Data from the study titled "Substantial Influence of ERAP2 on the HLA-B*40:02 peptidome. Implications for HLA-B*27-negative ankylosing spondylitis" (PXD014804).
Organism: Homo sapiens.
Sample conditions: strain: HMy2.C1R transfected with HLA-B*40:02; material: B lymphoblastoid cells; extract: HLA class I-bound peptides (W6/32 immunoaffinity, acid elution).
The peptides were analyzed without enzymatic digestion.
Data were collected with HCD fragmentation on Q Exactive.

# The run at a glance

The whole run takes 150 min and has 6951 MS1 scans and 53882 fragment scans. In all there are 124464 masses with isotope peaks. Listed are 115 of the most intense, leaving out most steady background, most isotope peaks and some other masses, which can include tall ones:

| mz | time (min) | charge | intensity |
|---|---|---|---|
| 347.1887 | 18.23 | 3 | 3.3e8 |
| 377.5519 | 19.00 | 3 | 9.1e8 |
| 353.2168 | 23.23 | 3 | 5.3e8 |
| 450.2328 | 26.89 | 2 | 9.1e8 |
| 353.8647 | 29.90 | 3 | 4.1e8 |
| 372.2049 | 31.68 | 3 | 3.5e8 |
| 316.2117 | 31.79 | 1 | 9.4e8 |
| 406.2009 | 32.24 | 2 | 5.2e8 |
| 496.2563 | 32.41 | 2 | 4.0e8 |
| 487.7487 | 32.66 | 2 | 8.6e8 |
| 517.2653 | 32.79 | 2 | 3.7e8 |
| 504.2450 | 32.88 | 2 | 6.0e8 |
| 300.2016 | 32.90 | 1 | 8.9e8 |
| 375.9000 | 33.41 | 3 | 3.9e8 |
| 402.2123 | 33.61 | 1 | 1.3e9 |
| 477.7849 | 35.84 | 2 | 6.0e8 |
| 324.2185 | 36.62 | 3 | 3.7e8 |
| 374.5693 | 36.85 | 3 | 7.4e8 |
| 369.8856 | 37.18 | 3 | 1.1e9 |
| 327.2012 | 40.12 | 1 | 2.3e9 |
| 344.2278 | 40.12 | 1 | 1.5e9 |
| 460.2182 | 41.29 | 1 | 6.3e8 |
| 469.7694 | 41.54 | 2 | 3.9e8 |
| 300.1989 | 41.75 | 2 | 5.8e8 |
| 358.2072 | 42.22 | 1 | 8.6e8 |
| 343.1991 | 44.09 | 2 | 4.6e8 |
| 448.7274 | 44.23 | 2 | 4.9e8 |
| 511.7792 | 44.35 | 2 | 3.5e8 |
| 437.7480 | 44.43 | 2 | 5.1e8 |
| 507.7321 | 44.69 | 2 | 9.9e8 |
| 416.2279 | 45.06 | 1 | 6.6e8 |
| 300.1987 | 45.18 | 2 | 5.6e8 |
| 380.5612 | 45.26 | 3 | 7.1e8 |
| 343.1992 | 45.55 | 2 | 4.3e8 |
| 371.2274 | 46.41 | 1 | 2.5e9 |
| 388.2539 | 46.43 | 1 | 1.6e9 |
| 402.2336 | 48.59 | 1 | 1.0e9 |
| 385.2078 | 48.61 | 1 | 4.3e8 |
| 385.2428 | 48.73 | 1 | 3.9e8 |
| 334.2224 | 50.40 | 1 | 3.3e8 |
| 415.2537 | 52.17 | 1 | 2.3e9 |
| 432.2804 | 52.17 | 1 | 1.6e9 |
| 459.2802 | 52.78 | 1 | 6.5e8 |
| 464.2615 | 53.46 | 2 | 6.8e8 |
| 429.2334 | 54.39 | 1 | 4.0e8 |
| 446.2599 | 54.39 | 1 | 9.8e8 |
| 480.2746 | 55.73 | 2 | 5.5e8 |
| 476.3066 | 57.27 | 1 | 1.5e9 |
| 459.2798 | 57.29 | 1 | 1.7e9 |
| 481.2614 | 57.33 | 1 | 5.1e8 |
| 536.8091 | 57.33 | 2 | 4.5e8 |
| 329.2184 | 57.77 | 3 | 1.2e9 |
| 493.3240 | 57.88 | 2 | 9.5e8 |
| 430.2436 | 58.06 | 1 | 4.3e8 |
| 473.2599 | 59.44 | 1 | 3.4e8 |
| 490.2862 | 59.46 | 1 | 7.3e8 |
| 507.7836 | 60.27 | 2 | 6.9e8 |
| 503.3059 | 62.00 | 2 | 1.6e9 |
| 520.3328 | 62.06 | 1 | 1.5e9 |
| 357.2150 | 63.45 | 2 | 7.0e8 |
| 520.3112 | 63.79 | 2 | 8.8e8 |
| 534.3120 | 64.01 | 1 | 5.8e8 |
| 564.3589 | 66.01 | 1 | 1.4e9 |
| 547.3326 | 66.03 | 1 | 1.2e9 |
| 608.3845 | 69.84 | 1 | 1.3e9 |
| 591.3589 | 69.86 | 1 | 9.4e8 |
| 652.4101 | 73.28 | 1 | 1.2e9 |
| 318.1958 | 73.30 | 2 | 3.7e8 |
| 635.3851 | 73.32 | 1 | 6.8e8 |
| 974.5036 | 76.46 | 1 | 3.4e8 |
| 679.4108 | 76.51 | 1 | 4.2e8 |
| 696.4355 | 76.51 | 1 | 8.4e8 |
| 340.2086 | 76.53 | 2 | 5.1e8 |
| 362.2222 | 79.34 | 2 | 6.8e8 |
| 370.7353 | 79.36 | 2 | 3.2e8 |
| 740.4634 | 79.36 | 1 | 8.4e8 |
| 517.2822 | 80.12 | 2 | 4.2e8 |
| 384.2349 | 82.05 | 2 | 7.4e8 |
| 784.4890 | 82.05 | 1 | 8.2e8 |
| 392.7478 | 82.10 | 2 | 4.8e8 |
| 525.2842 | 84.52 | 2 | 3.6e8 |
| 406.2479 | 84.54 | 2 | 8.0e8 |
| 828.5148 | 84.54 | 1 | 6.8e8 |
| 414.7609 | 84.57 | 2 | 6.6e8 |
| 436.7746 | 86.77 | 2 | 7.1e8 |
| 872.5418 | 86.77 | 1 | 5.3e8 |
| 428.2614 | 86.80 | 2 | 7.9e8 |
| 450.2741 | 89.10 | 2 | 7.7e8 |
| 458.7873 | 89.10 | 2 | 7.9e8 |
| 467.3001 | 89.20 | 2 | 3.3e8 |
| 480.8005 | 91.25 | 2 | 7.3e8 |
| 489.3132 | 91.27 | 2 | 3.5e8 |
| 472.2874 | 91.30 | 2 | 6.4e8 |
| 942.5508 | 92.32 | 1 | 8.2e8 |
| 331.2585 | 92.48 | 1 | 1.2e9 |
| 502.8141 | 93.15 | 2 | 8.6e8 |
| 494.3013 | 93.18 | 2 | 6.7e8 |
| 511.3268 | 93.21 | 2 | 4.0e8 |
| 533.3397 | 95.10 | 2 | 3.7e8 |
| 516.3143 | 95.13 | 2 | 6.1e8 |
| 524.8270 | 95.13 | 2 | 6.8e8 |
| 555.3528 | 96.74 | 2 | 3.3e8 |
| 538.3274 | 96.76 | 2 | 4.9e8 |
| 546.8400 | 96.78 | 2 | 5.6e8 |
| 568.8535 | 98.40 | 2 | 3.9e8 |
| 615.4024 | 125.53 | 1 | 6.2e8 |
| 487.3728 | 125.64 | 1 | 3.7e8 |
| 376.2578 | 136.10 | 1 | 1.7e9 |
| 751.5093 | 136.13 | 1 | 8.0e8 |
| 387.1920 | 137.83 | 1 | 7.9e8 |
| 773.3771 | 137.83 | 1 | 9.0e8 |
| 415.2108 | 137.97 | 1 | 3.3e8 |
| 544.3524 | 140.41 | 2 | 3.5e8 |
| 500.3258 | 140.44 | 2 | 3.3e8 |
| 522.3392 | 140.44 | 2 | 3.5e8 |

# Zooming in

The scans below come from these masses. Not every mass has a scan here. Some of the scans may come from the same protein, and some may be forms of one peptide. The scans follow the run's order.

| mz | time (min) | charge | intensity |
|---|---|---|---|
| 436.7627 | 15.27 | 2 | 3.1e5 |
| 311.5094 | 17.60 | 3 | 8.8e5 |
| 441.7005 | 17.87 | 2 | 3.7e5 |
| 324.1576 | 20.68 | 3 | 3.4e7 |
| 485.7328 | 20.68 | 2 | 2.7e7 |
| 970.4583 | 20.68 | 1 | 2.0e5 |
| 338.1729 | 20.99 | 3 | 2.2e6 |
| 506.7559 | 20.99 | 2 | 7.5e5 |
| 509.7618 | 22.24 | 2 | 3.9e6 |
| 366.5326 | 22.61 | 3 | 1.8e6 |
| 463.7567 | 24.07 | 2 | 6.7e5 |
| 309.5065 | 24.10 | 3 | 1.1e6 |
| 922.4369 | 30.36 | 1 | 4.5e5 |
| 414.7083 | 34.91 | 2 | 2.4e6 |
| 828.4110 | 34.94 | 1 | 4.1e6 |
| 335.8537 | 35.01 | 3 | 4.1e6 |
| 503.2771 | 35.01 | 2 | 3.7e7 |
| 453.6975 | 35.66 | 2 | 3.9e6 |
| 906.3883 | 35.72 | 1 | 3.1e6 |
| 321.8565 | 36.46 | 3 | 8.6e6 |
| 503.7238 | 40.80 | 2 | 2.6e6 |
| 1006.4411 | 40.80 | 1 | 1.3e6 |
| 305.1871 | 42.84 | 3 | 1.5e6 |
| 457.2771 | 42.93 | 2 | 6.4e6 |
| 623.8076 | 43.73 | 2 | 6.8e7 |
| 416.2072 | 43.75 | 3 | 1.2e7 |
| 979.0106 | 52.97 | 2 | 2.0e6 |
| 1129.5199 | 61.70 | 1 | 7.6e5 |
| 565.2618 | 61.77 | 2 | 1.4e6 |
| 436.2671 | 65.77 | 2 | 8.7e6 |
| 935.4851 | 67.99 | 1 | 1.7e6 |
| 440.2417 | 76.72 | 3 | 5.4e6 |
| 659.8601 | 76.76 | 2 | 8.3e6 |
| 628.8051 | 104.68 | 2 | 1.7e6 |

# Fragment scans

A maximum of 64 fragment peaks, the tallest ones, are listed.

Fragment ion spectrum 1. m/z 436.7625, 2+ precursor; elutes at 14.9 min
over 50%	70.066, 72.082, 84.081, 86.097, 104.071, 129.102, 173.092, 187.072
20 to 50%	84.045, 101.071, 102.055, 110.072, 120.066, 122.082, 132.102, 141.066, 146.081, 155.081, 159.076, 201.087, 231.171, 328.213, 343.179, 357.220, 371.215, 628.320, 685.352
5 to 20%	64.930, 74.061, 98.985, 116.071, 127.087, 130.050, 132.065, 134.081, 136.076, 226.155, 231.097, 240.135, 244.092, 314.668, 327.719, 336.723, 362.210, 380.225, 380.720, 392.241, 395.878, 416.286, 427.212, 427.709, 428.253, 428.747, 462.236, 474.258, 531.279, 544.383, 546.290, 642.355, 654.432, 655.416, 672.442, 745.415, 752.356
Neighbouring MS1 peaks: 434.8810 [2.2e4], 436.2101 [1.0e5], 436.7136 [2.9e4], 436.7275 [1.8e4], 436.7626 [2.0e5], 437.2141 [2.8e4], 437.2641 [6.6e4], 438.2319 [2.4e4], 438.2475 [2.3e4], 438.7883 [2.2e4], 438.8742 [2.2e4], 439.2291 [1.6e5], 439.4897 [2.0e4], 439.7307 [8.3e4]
Peak annotations: 86.10 = imm(L/I) | 72.08 = imm(V) | 84.08 = imm(K-NH3) | 173.09 = a2 | 132.10 = y1 | 201.09 = b2 | 102.06 = imm(E) | 371.22 = b7++ | 101.07 = imm(Q) | 84.05 = imm(E-H2O) | 231.17 = y2 | 328.21 = y6-NH3++ | 544.38 = y5 | 392.24 = y7-H2O++ | 642.36 = b6 | 428.25 = precursor-NH3++ | 672.44 = y6 | 362.21 = b7-H2O++ | 655.42 = y6-NH3 | 336.72 = y6++ | 416.29 = y4
Candidate sequences:
1. AEQKGKVL - 99%
Source protein: Biliverdin reductase A (BLVRA, P53004)

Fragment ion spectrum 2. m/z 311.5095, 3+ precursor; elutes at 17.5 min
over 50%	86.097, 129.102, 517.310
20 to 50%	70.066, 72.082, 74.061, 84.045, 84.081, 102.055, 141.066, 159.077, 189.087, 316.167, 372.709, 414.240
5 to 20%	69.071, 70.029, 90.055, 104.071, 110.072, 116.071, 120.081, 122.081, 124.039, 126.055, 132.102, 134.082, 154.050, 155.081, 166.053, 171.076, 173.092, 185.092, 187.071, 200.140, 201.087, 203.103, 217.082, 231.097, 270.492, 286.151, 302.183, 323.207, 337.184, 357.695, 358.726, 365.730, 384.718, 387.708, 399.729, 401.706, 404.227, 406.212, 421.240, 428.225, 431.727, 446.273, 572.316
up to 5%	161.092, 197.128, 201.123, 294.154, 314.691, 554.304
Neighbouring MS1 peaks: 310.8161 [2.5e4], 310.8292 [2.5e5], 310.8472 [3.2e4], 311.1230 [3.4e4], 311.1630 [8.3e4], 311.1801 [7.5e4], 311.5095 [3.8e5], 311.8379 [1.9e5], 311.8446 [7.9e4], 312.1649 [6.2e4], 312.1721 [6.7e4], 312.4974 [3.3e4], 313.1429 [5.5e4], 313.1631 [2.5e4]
Peak annotations: 86.10 = imm(L/I) | 517.31 = y5 | 84.05 = imm(E-H2O) | 189.09 = a2 | 102.06 = imm(E) | 74.06 = imm(T) | 84.08 = imm(K-NH3) | 414.24 = y8-H2O++ | 446.27 = y4 | 358.73 = y7++ | 132.10 = y1 | 323.21 = y6++ | 217.08 = b2 | 314.69 = y6-NH3++
Candidate sequences:
1. SEAKAGTRL - 99%
Source protein: Bromodomain adjacent to zinc finger domain protein 1A (BAZ1A, Q9NRL2)

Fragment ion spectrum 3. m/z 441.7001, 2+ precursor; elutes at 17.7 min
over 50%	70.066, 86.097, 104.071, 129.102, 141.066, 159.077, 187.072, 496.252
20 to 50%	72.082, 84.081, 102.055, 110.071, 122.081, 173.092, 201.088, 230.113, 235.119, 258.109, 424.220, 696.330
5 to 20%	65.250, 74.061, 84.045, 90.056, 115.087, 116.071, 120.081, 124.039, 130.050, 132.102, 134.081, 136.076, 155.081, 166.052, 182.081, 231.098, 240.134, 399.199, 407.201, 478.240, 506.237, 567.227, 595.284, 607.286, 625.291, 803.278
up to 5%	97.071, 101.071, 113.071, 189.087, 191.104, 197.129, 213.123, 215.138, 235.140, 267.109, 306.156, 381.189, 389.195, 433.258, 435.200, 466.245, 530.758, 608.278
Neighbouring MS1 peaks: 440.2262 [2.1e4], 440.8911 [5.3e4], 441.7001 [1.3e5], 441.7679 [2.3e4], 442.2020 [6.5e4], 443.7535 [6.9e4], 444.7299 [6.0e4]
Peak annotations: 159.08 = a2 | 187.07 = b2 | 496.25 = y5 | 70.07 = imm(P) | 110.07 = imm(H) | 230.11 = a3 | 235.12 = internal PH | 102.06 = imm(E) | 696.33 = y7 | 173.09 = y2-H2O | 201.09 = internal EA | 258.11 = b3 | 84.05 = imm(E-H2O) | 478.24 = y5-H2O | 74.06 = imm(T) | 607.29 = y6-H2O | 399.20 = y4 | 90.06 = y1 | 625.29 = y6 | 407.20 = internal PHAT | 435.20 = internal AEPH | 306.16 = internal PHA | 381.19 = y4-H2O | 191.10 = y2
Candidate sequences:
1. GEAEPHATA - 99%
Source protein: Zinc finger and BTB domain-containing protein 18 (ZBTB18, Q99592)

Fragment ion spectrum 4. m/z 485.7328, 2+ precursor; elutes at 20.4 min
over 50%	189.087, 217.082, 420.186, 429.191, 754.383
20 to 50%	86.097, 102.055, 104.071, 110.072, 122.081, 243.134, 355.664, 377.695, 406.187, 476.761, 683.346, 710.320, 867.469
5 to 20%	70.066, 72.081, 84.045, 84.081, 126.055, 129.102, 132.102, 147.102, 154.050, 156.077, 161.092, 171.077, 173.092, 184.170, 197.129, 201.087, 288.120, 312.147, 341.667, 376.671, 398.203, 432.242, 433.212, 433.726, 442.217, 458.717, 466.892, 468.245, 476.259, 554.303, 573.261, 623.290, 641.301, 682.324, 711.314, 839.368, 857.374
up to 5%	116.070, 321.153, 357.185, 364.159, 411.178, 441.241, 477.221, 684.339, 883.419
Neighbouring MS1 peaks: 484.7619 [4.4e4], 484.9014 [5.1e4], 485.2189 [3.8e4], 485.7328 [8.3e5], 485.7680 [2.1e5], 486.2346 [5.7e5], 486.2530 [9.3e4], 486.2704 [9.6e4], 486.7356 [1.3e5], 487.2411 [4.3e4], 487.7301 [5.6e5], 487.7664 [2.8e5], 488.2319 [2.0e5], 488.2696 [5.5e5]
Peak annotations: 754.38 = y6 | 189.09 = a2 | 217.08 = b2 | 420.19 = b7++ | 86.10 = imm(L/I) | 710.32 = b6 | 243.13 = y2-H2O | 102.06 = imm(E) | 377.70 = y6++ | 683.35 = y5 | 355.66 = b6++ | 110.07 = imm(H) | 442.22 = y7++ | 554.30 = y4 | 573.26 = b5 | 84.05 = imm(E-H2O) | 201.09 = internal EA | 132.10 = y1 | 433.21 = y7-H2O++ | 173.09 = internal EA-CO | 288.12 = b3 | 398.20 = y3 | 839.37 = b7 | 682.32 = a6 | 411.18 = b7-H2O++ | 883.42 = y7 | 477.22 = precursor-NH3++ | 357.19 = internal AER
Candidate sequences:
1. SEAERHEL - 99%
Source protein: Endoplasmic reticulum-Golgi intermediate compartment protein 3 (ERGIC3, Q9Y282)

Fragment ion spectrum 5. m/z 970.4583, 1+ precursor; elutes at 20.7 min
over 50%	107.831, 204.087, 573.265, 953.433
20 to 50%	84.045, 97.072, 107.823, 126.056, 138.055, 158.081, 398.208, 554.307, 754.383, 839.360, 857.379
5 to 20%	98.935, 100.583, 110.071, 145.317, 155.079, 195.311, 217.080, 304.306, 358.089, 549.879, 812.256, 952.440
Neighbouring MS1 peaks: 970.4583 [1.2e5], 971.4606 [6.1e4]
Same neutral mass as scan 4, in a different charge state and at about the same time. Shared peaks include that scan's b2, b5, b7, y3, y4 and y6.
Peak annotations: 573.27 = b5 | 953.43 = precursor-NH3 | 754.38 = y6 | 839.36 = b7 | 554.31 = y4 | 398.21 = y3 | 84.05 = imm(E-H2O) | 952.44 = precursor-H2O | 110.07 = imm(H) | 217.08 = b2
Candidate sequences:
1. SEAERHEL - 98%
Source protein: Endoplasmic reticulum-Golgi intermediate compartment protein 3 (ERGIC3, Q9Y282)

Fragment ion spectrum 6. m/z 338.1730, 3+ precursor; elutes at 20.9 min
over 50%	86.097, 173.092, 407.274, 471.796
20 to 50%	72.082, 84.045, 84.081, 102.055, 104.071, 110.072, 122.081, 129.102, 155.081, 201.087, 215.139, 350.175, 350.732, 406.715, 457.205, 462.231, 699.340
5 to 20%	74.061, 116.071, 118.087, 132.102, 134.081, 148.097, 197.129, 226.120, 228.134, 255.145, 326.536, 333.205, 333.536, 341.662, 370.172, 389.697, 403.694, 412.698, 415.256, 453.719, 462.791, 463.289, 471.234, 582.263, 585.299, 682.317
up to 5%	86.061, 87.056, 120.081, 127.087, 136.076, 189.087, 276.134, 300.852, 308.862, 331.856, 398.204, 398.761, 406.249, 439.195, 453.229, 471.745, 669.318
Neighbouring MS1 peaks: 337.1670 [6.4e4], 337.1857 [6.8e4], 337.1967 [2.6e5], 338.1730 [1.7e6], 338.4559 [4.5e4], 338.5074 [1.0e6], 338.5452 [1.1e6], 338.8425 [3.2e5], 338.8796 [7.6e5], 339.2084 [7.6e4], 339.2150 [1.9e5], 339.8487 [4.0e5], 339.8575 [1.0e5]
Peak annotations: 86.10 = imm(L/I) | 173.09 = a2 | 72.08 = imm(V) | 102.06 = imm(E) | 84.08 = imm(K-NH3) | 201.09 = b2 | 406.72 = y7++ | 462.23 = y8-H2O++ | 110.07 = imm(H) | 699.34 = y6 | 350.18 = y6++ | 84.05 = imm(E-H2O) | 457.21 = y4 | 585.30 = y5 | 118.09 = y1 | 471.23 = y8++ | 255.15 = y2 | 370.17 = y3 | 341.66 = y6-NH3++ | 228.13 = internal IN | 682.32 = y6-NH3 | 398.20 = y7-NH3++ | 439.20 = y4-H2O | 87.06 = imm(N)
Candidate sequences:
1. AEINKSDHV - 99%
Source protein: Sacsin (SACS, Q9NZJ4)

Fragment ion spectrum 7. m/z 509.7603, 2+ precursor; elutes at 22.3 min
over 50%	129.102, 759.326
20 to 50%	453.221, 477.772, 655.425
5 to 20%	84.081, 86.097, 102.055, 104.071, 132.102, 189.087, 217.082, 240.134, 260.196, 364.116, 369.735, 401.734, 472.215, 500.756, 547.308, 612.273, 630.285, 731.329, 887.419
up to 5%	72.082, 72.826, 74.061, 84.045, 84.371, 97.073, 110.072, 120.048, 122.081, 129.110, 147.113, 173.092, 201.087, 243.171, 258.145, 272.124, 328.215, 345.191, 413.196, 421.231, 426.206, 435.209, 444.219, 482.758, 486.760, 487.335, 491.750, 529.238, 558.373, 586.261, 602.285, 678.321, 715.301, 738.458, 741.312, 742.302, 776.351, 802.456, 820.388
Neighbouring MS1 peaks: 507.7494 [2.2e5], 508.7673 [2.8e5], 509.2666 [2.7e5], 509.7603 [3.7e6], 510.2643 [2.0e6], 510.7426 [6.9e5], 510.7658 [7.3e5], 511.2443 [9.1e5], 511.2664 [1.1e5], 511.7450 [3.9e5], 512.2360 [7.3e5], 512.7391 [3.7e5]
Peak annotations: 759.33 = b7 | 84.08 = imm(K-NH3) | 260.20 = y2 | 630.29 = b6 | 472.22 = b4 | 500.76 = precursor-H2O++ | 731.33 = a7 | 86.10 = imm(L/I) | 612.27 = b6-H2O | 132.10 = y1 | 887.42 = b8 | 547.31 = y5 | 102.06 = imm(E) | 741.31 = b7-H2O | 529.24 = b5 | 602.29 = a6 | 444.22 = b8++ | 243.17 = y2-NH3 | 84.05 = imm(E-H2O) | 742.30 = b7-NH3 | 435.21 = b8-H2O++ | 74.06 = imm(T)
Candidate sequences:
1. READGTEKL - 99%
Source protein: Sacsin (SACS, Q9NZJ4)
Probably mixed in: SEM(+15.99)PAAKRL/2 at m/z 509.77, with 217.08 = b2 | 364.12 = b3 | 487.34 = y4 | 558.37 = y5 | 655.43 = y6 | 802.46 = y7

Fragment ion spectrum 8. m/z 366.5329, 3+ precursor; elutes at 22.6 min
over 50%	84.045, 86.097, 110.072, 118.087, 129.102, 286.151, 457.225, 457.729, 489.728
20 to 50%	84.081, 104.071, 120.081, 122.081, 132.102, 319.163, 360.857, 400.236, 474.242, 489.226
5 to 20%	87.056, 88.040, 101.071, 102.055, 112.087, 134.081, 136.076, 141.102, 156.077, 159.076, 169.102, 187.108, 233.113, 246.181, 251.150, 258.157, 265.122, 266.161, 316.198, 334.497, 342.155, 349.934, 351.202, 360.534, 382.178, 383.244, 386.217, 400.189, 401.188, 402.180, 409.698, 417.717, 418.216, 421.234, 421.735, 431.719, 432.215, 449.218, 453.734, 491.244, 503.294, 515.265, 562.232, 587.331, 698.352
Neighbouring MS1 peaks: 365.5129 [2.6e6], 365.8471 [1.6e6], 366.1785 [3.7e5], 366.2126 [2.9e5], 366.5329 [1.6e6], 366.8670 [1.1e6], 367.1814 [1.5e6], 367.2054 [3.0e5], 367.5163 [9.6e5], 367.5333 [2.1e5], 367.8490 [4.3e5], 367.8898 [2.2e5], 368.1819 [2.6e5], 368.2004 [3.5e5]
Peak annotations: 84.05 = imm(E-H2O) | 286.15 = b2 | 118.09 = y1 | 110.07 = imm(H) | 84.08 = imm(K-NH3) | 120.08 = imm(F) | 360.86 = precursor-NH3+++ | 587.33 = y5 | 101.07 = imm(Q) | 112.09 = imm(R-NH3) | 383.24 = y3 | 102.06 = imm(E) | 342.16 = internal GFH | 246.18 = y2 | 258.16 = a2 | 360.53 = precursor-H2O+++ | 698.35 = y6-NH3
Candidate sequences:
1. REPQGFHKV - 99%
Source protein: Cation-independent mannose-6-phosphate receptor (IGF2R, P11717)

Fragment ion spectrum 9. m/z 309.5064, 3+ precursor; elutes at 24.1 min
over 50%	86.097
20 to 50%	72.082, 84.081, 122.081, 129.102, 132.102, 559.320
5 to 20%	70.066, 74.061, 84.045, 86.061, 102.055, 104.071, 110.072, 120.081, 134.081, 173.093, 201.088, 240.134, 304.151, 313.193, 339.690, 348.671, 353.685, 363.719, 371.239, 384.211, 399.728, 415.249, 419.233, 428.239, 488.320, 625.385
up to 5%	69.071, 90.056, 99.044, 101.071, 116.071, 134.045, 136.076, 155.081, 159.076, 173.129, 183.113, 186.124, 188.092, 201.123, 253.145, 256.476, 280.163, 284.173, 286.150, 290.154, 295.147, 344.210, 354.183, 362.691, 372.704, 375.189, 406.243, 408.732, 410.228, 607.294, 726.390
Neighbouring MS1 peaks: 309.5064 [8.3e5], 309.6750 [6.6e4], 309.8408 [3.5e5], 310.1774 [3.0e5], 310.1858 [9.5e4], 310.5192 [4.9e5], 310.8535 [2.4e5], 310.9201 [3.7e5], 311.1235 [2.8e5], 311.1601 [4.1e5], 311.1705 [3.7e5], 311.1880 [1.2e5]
Peak annotations: 86.10 = imm(L/I) | 72.08 = imm(V) | 132.10 = y1 | 419.23 = y7-H2O++ | 84.05 = imm(E-H2O) | 102.06 = imm(E) | 173.09 = a2 | 313.19 = y5++ | 363.72 = y6++ | 110.07 = imm(H) | 348.67 = b6++ | 428.24 = y7++ | 201.09 = b2 | 488.32 = y4 | 74.06 = imm(T) | 625.39 = y5 | 173.13 = internal TV-CO | 201.12 = internal TV | 183.11 = internal TV-H2O
Candidate sequences:
1. AETHRTVL - 99%
Source protein: E3 ubiquitin-protein ligase HUWE1 (HUWE1, Q7Z6Z7)

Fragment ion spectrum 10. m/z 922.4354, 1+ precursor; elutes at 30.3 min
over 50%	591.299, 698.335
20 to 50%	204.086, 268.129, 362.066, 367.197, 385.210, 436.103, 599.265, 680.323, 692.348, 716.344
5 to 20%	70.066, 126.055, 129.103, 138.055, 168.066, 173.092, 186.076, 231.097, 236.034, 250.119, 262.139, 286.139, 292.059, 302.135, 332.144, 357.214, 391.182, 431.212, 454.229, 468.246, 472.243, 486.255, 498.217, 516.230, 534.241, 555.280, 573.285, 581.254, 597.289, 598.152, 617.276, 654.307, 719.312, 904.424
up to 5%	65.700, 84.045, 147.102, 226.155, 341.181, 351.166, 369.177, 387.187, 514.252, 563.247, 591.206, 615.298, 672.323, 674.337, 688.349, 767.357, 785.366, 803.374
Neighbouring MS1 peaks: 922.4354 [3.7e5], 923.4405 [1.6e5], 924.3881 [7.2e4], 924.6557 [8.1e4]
Peak annotations: 591.30 = y6 | 698.34 = b7-H2O | 716.34 = b7 | 385.21 = internal PSTV | 268.13 = internal TPS-H2O | 599.27 = b6-H2O | 692.35 = y7 | 286.14 = internal TPS | 332.14 = b3 | 573.29 = y6-H2O | 904.42 = precursor-H2O | 472.24 = internal PSTVS | 617.28 = b6 | 516.23 = b5 | 231.10 = b2 | 498.22 = b5-H2O | 70.07 = imm(P) | 674.34 = y7-H2O | 785.37 = b8-H2O | 803.37 = b8 | 688.35 = a7 | 387.19 = internal TPST | 84.05 = imm(E-H2O)
Candidate sequences:
1. TETPSTVST - 99%
Source protein: Bromodomain adjacent to zinc finger domain protein 1A (BAZ1A, Q9NRL2)

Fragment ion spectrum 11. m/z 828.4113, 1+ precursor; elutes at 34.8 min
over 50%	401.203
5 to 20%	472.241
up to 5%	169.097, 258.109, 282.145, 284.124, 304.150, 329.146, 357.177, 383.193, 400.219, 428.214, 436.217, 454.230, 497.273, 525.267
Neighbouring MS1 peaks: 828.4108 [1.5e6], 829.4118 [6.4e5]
Peak annotations: 401.20 = y4 | 472.24 = y5 | 304.15 = y3 | 383.19 = y4-H2O | 400.22 = a5 | 258.11 = b3 | 428.21 = b5 | 525.27 = b6 | 357.18 = b4 | 169.10 = internal AP | 282.15 = internal PPS | 497.27 = a6 | 454.23 = y5-H2O
Candidate sequences:
1. GEAVAPPST - 99%
Source protein: E3 ubiquitin-protein ligase synoviolin (SYVN1, Q86TM6)

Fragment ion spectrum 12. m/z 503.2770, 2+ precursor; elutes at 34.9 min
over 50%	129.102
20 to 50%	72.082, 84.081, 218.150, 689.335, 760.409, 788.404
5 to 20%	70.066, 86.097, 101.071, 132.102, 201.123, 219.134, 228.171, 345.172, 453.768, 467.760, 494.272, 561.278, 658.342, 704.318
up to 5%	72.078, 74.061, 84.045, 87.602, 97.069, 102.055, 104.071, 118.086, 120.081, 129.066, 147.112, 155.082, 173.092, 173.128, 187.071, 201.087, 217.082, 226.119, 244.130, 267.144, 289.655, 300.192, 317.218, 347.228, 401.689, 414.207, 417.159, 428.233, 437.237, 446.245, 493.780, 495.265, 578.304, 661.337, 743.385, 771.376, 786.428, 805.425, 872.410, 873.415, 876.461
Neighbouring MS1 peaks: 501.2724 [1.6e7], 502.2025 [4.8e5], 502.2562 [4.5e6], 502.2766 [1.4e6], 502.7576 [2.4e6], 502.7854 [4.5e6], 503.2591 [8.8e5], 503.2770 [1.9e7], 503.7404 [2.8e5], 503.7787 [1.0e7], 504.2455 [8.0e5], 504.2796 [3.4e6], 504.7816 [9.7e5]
Peak annotations: 788.40 = b7 | 689.34 = b6 | 760.41 = a7 | 218.15 = y2 | 72.08 = imm(V) | 84.08 = imm(K-NH3) | 561.28 = b5 | 494.27 = precursor-H2O++ | 201.12 = y2-NH3 | 101.07 = imm(Q) | 345.17 = b6++ | 84.05 = imm(E-H2O) | 771.38 = b7-NH3 | 414.21 = b4 | 120.08 = imm(F) | 317.22 = y3 | 661.34 = a6 | 102.06 = imm(E) | 300.19 = y3-NH3
Candidate sequences:
1. REAGFQVKA - 98%
Source protein: Fc receptor-like A (FCRLA, Q7L513)

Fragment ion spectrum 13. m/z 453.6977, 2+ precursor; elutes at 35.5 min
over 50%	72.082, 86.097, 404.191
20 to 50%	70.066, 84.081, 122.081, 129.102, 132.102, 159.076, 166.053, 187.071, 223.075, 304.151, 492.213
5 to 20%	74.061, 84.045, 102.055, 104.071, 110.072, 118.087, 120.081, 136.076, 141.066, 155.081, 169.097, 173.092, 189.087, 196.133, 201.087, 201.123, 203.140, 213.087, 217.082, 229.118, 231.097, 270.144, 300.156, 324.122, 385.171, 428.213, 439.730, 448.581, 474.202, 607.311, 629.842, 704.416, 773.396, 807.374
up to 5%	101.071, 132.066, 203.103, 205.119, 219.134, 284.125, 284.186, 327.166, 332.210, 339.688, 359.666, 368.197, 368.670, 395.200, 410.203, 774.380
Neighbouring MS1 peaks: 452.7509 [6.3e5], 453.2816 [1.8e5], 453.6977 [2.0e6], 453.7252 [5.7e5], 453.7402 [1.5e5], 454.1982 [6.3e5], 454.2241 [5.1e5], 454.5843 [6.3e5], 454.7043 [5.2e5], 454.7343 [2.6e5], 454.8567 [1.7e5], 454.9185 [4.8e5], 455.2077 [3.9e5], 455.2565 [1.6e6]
Peak annotations: 86.10 = imm(L/I) | 159.08 = a2 | 187.07 = b2 | 492.21 = y5 | 166.05 = y1 | 70.07 = imm(P) | 223.08 = y2 | 324.12 = y3 | 102.06 = imm(E) | 474.20 = y5-H2O | 84.05 = imm(E-H2O) | 270.14 = internal PAT | 428.21 = y5-CH4SO | 385.17 = internal DPAT | 74.06 = imm(T) | 300.16 = b3 | 284.13 = internal DPA | 327.17 = internal PATG
Candidate sequences:
1. GEIDPATGM(+15.99) - 99%
Source protein: 6-pyruvoyl tetrahydrobiopterin synthase (PTS, Q03393)

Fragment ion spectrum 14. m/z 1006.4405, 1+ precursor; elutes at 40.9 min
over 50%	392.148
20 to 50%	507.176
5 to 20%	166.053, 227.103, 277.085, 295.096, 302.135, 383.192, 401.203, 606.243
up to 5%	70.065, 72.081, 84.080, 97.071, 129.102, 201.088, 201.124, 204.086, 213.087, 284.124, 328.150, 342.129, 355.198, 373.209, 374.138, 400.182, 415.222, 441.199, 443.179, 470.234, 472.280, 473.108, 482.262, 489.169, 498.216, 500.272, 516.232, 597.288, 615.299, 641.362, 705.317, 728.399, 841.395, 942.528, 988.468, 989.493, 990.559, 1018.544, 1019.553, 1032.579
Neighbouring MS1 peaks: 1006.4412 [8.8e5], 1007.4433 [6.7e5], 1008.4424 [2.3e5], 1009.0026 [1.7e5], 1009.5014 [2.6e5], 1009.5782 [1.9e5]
Peak annotations: 392.15 = y3 | 507.18 = y4 | 383.19 = b4-H2O | 401.20 = b4 | 227.10 = internal PE | 302.14 = b3 | 166.05 = y1 | 606.24 = y5 | 295.10 = y2 | 277.09 = y2-H2O | 615.30 = b6 | 342.13 = internal DPE | 374.14 = y3-H2O | 500.27 = b5 | 482.26 = b5-H2O | 597.29 = b6-H2O | 201.12 = internal TV | 328.15 = y3-CH4SO | 415.22 = internal TVVD | 373.21 = a4 | 472.28 = a5 | 201.09 = b2 | 213.09 = internal DP | 705.32 = y6 | 441.20 = internal VDPE | 489.17 = y4-H2O | 841.40 = b8 | 72.08 = imm(V) | 443.18 = y4-CH4SO | 70.07 = imm(P)
Candidate sequences:
1. AETVVDPEM(+15.99) - 99%
Source protein: NEDD8 ultimate buster 1 (NUB1, Q9Y5A7)

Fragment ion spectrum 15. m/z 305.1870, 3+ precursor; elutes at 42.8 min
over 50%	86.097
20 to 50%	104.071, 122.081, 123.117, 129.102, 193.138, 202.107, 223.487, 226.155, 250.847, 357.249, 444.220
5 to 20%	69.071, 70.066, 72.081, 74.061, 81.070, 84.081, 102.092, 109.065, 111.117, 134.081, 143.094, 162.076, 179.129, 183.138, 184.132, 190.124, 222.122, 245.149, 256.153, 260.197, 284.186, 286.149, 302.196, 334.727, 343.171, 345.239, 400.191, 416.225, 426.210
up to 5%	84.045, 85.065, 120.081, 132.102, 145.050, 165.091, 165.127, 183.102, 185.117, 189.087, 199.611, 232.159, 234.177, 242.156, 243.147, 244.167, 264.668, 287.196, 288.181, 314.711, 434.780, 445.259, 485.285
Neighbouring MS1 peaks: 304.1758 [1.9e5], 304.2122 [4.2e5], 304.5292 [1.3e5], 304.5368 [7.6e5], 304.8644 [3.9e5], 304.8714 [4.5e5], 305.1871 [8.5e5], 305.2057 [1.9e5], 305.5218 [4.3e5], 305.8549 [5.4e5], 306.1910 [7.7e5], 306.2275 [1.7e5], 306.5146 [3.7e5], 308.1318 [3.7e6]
Peak annotations: 86.10 = imm(L/I) | 444.22 = b4 | 357.25 = y3 | 70.07 = imm(P) | 84.08 = imm(K-NH3) | 426.21 = b4-H2O | 260.20 = y2 | 416.23 = a4 | 179.13 = y3++ | 74.06 = imm(T) | 343.17 = b3 | 286.15 = b2 | 84.05 = imm(E-H2O) | 132.10 = y1
Candidate sequences:
1. REGTIPKL - 99%
Source protein: Cation-independent mannose-6-phosphate receptor (IGF2R, P11717)

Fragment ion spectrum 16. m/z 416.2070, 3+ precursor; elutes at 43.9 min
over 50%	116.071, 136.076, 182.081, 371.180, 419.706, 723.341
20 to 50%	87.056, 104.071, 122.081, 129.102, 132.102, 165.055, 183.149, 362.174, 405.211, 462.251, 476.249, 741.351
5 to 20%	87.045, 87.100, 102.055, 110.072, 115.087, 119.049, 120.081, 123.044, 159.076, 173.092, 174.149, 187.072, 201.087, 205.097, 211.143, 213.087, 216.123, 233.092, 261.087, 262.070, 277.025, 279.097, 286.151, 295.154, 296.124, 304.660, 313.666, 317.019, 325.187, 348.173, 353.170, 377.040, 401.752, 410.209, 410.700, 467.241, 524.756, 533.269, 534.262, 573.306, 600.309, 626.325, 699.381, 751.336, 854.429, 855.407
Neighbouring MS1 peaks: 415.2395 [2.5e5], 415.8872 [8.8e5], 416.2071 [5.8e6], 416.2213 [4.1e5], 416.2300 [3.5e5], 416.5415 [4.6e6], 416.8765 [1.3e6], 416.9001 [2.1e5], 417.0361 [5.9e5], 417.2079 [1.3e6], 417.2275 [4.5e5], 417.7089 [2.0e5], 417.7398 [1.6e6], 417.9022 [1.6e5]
Peak annotations: 136.08 = imm(Y) | 419.71 = b7++ | 182.08 = y1 | 723.34 = b6-H2O | 371.18 = b6++ | 476.25 = b8++ | 741.35 = b6 | 362.17 = b6-H2O++ | 183.15 = internal PL-CO | 87.06 = imm(N) | 626.33 = b5 | 533.27 = b9++ | 102.06 = imm(E) | 313.67 = b5++ | 279.10 = y2-NH3 | 524.76 = b9-NH3++ | 410.70 = b7-H2O++ | 213.09 = internal PD | 211.14 = internal PL | 325.19 = internal PLN | 286.15 = b2 | 296.12 = y2 | 467.24 = b8-H2O++ | 304.66 = b5-H2O++
Candidate sequences:
1. REKPDDPLNY - 99%
Source protein: NADH dehydrogenase [ubiquinone] 1 alpha subcomplex subunit 11 (NDUFA11, Q86Y39)

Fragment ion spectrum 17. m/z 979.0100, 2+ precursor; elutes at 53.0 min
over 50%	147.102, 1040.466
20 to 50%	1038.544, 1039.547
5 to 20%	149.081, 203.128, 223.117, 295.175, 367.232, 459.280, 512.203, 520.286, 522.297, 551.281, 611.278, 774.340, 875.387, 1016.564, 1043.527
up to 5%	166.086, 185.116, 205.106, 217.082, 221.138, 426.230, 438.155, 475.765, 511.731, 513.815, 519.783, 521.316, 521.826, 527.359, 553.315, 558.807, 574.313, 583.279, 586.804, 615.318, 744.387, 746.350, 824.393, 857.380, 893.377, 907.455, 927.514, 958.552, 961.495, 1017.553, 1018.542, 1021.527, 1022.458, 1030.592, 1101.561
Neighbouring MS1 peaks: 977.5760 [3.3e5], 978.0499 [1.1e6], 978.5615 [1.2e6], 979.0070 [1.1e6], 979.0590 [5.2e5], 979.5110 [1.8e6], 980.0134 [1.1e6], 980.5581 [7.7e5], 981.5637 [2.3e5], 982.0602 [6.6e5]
Peak annotations: no assignments
Candidate sequences: not identified

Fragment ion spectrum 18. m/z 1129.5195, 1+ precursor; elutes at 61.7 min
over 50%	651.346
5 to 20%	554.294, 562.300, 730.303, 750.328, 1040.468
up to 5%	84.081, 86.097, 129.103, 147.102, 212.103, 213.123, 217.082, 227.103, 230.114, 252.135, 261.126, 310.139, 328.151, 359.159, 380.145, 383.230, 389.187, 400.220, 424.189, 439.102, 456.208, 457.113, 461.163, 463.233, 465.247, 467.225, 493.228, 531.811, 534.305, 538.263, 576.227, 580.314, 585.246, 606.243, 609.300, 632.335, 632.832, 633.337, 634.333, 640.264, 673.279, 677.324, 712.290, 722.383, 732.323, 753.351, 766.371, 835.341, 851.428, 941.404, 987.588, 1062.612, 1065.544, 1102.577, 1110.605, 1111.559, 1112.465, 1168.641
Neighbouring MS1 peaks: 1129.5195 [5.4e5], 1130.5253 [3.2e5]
Peak annotations: 651.35 = y7 | 554.29 = y6 | 562.30 = internal PPGPNV | 1040.47 = b10 | 730.30 = b7 | 400.22 = y4 | 766.37 = y8 | 465.25 = internal PGPNV | 252.14 = internal PPG | 673.28 = b6 | 576.23 = b5 | 463.23 = internal PPGPN | 217.08 = b2 | 212.10 = internal PN | 941.40 = b9 | 310.14 = internal DPP | 712.29 = b7-H2O
Candidate sequences:
1. SEFDPPGPNVA - 99%
Source protein: Eukaryotic translation initiation factor 3 subunit G (EIF3G, O75821)

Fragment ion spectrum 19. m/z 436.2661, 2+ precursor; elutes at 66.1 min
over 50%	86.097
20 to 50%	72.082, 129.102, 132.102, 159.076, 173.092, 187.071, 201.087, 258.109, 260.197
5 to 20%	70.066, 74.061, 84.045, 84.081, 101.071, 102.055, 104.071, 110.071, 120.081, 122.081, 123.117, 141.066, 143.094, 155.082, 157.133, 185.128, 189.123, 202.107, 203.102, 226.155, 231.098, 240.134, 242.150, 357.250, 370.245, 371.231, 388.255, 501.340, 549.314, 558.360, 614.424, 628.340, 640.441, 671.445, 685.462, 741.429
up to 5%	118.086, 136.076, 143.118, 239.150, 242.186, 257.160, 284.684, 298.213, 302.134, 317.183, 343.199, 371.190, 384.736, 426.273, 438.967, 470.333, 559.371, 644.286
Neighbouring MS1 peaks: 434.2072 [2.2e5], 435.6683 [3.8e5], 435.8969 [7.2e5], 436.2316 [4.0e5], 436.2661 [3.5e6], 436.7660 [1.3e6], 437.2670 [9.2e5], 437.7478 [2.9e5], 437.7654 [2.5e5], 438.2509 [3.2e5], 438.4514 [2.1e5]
Peak annotations: 86.10 = imm(L/I) | 187.07 = b2 | 159.08 = a2 | 173.09 = internal EA-CO | 132.10 = y1 | 201.09 = internal EA | 258.11 = b3 | 260.20 = y2 | 501.34 = y4 | 102.06 = imm(E) | 685.46 = y6 | 242.15 = internal LQ | 84.08 = imm(K-NH3) | 614.42 = y5 | 84.05 = imm(E-H2O) | 370.25 = y3-H2O | 388.26 = y3 | 371.23 = y3-NH3 | 157.13 = internal AL-CO | 101.07 = imm(Q) | 185.13 = internal AL | 242.19 = y2-H2O | 426.27 = internal ALLQ | 257.16 = internal QK | 298.21 = internal ALL | 371.19 = b4 | 343.20 = a4
Candidate sequences:
1. GEALLQKL - 80%
2. DAAIIQLK - 15%
Different peptides fit this precursor.
Source protein: 5'-3' exonuclease PLD4 (PLD4, Q96BZ4), if the peptide is right

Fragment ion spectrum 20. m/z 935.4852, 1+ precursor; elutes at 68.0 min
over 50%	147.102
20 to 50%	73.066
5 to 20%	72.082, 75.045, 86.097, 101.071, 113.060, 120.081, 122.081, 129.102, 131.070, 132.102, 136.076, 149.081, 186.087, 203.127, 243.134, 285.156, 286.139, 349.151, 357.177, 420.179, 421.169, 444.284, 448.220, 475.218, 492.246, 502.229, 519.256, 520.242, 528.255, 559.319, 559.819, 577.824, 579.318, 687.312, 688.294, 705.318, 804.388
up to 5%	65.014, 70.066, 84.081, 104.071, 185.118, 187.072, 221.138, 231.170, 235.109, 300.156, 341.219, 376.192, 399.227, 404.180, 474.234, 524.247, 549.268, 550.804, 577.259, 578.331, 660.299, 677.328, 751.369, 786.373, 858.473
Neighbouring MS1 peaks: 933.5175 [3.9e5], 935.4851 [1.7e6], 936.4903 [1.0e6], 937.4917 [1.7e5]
Peak annotations: 357.18 = b4 | 286.14 = b3 | 349.15 = internal YGQ | 86.10 = imm(L/I) | 520.24 = b5 | 448.22 = internal YGQV | 705.32 = b7 | 804.39 = b8 | 285.16 = internal GQV | 492.25 = a5 | 72.08 = imm(V) | 101.07 = imm(Q) | 132.10 = y1 | 687.31 = b7-H2O | 502.23 = b5-H2O | 579.32 = y5 | 136.08 = imm(Y) | 688.29 = b7-NH3 | 341.22 = y3-H2O | 231.17 = y2 | 577.26 = b6 | 300.16 = internal EVA | 187.07 = b2 | 786.37 = b8-H2O | 399.23 = y4-NH3 | 549.27 = a6 | 677.33 = a7
Candidate sequences:
1. GEVAYGQVL - 99%
Source protein: Protein YIPF4 (YIPF4, Q9BSR8)

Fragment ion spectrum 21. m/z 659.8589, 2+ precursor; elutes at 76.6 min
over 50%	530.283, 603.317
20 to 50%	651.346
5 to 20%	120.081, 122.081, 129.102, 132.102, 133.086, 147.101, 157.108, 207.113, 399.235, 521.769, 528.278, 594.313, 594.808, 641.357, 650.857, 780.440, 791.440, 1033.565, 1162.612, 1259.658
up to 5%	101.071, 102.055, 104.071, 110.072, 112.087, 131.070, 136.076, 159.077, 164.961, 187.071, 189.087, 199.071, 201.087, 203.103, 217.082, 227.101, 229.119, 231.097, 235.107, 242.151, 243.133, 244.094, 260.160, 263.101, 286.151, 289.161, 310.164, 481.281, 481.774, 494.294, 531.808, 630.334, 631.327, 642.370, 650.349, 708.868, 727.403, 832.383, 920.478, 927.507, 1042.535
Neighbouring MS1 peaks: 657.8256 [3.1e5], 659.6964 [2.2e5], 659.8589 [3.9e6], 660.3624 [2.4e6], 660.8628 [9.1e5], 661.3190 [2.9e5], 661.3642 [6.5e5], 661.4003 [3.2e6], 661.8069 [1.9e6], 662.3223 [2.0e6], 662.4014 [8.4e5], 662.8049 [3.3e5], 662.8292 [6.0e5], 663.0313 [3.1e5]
Peak annotations: 530.28 = b8++ | 651.35 = precursor-NH3++ | 528.28 = b4 | 791.44 = y6 | 132.10 = y1 | 120.08 = imm(F) | 641.36 = b5 | 521.77 = b8-NH3++ | 399.24 = b3 | 594.31 = b9++ | 1162.61 = y9 | 650.86 = precursor-H2O++ | 780.44 = b6-NH3 | 1033.57 = y8 | 243.13 = y2-NH3 | 1042.54 = b8-NH3 | 927.51 = b7-NH3 | 286.15 = b2 | 102.06 = imm(E) | 101.07 = imm(Q) | 263.10 = internal FD | 260.16 = y2 | 112.09 = imm(R-NH3) | 244.09 = internal DQ | 242.15 = y2-H2O | 920.48 = y7 | 235.11 = internal FD-CO
Candidate sequences:
1. REIEIRFDQL - 99%
Source protein: Holliday junction recognition protein (HJURP, Q8NCD3)

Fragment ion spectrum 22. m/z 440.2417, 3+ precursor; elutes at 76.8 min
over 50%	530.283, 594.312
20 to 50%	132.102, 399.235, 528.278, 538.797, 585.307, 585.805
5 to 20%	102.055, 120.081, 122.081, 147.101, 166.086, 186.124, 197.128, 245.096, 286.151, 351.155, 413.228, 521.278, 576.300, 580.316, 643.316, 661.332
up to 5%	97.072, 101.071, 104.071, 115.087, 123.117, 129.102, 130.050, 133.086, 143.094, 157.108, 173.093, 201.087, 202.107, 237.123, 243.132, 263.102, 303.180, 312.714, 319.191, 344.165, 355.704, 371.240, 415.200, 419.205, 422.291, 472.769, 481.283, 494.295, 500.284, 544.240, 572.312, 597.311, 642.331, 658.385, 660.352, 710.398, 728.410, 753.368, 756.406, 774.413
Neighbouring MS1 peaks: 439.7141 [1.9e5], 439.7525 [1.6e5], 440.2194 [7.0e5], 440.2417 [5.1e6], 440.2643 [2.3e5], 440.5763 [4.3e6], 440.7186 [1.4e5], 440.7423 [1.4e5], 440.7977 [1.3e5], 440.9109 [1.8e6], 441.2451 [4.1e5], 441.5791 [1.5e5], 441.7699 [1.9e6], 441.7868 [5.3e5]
Same neutral mass as scan 21, in a different charge state and at about the same time. Shared peaks include that scan's b2, b3, b4, b8++, b9++ and y1.
Peak annotations: 530.28 = b8++ | 594.31 = b9++ | 585.81 = b9-NH3++ | 585.31 = b9-H2O++ | 399.24 = b3 | 132.10 = y1 | 528.28 = b4 | 120.08 = imm(F) | 102.06 = imm(E) | 286.15 = b2 | 661.33 = y5-NH3 | 521.28 = b8-H2O++ | 243.13 = y2-NH3 | 101.07 = imm(Q) | 371.24 = a3 | 774.41 = y6-NH3 | 472.77 = b7++ | 500.28 = a4 | 419.21 = internal RFD | 660.35 = y5-H2O | 263.10 = internal FD
Candidate sequences:
1. REIEIRFDQL - 99%
Source protein: Holliday junction recognition protein (HJURP, Q8NCD3)

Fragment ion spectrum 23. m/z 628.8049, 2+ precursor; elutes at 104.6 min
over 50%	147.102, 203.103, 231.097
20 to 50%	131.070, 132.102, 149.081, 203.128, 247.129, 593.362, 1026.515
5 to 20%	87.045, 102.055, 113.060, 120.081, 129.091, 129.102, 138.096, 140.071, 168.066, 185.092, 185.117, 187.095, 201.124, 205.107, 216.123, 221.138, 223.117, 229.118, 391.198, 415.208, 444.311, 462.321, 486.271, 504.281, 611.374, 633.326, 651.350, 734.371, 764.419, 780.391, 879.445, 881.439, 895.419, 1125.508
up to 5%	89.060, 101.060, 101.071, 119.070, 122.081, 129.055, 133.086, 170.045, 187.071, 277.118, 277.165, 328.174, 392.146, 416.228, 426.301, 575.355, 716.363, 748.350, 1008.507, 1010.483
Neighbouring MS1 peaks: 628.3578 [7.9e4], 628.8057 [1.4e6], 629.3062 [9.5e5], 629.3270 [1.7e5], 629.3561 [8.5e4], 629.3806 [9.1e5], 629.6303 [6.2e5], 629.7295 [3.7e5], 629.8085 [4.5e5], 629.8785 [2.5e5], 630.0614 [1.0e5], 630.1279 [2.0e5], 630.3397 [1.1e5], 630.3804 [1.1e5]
Peak annotations: 203.10 = a2 | 231.10 = b2 | 1026.52 = y8 | 132.10 = y1 | 247.13 = y2 | 120.08 = imm(F) | 504.28 = internal FDKL | 879.45 = y7 | 734.37 = b6 | 881.44 = b7 | 1125.51 = b9 | 391.20 = internal FDK | 229.12 = y2-H2O | 102.06 = imm(E) | 764.42 = y6 | 1010.48 = b8 | 716.36 = b6-H2O | 1008.51 = y8-H2O | 392.15 = internal EFD
Candidate sequences:
1. TEFDKLFEDL - 99%
Source protein: Helicase-like transcription factor (HLTF, Q14527)

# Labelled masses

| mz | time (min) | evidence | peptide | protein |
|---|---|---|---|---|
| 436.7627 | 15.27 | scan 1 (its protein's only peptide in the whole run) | AEQKGKVL | BLVRA (rests on one peptide) |
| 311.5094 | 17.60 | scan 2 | SEAKAGTRL | BAZ1A |
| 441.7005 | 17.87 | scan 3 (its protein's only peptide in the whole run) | GEAEPHATA | ZBTB18 (rests on one peptide) |
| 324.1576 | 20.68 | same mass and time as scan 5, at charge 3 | SEAERHEL | ERGIC3 |
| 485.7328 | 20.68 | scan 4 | SEAERHEL | ERGIC3 |
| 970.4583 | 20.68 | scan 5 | SEAERHEL | ERGIC3 |
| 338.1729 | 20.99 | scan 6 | AEINKSDHV | SACS |
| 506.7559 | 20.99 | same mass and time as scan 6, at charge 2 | AEINKSDHV | SACS |
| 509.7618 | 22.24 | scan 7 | READGTEKL | SACS |
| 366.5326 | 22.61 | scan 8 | REPQGFHKV | IGF2R |
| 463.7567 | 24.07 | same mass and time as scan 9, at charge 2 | AETHRTVL | HUWE1 |
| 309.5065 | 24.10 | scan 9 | AETHRTVL | HUWE1 |
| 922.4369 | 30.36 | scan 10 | TETPSTVST | BAZ1A |
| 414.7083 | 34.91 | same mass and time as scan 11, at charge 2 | GEAVAPPST | SYVN1 |
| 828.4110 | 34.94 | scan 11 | GEAVAPPST | SYVN1 |
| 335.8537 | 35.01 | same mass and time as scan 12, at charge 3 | REAGFQVKA | FCRLA |
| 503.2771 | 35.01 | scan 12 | REAGFQVKA | FCRLA |
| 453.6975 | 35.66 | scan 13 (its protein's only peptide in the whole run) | GEIDPATGM(+15.99) | PTS (rests on one peptide) |
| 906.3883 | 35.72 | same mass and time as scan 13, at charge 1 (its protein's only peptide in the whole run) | GEIDPATGM(+15.99) | PTS (rests on one peptide) |
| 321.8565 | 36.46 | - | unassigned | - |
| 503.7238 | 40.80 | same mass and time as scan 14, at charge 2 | AETVVDPEM(+15.99) | NUB1 |
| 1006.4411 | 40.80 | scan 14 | AETVVDPEM(+15.99) | NUB1 |
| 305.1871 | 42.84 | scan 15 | REGTIPKL | IGF2R |
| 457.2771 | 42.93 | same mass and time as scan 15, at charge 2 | REGTIPKL | IGF2R |
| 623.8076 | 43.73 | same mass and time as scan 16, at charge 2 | REKPDDPLNY | NDUFA11 |
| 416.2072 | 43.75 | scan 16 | REKPDDPLNY | NDUFA11 |
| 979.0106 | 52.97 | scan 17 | unassigned | - |
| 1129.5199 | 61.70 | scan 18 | SEFDPPGPNVA | EIF3G |
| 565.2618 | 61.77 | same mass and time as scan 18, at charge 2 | SEFDPPGPNVA | EIF3G |
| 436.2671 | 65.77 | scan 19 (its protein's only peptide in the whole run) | GEALLQKL (uncertain) | PLD4, if the peptide is right (rests on one peptide) |
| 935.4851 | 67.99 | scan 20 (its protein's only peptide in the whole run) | GEVAYGQVL | YIPF4 (rests on one peptide) |
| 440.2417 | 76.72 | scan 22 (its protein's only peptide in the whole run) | REIEIRFDQL | HJURP (rests on one peptide) |
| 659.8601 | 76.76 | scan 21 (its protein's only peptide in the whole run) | REIEIRFDQL | HJURP (rests on one peptide) |
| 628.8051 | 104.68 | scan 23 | TEFDKLFEDL | HLTF |

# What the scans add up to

- Scans 2 and 10: 2 peptides of Bromodomain adjacent to zinc finger domain protein 1A (BAZ1A, Q9NRL2). These scans cover residues 1057-1065 and 1514-1522 of its 1556 residues.
- Scans 6 and 7: 2 peptides of Sacsin (SACS, Q9NZJ4). These scans cover residues 321-329 and 2171-2179 of its 4579 residues.
- Scans 8 and 15: 2 peptides of Cation-independent mannose-6-phosphate receptor (IGF2R, P11717). These scans cover residues 293-300 and 1286-1294 of its 2491 residues.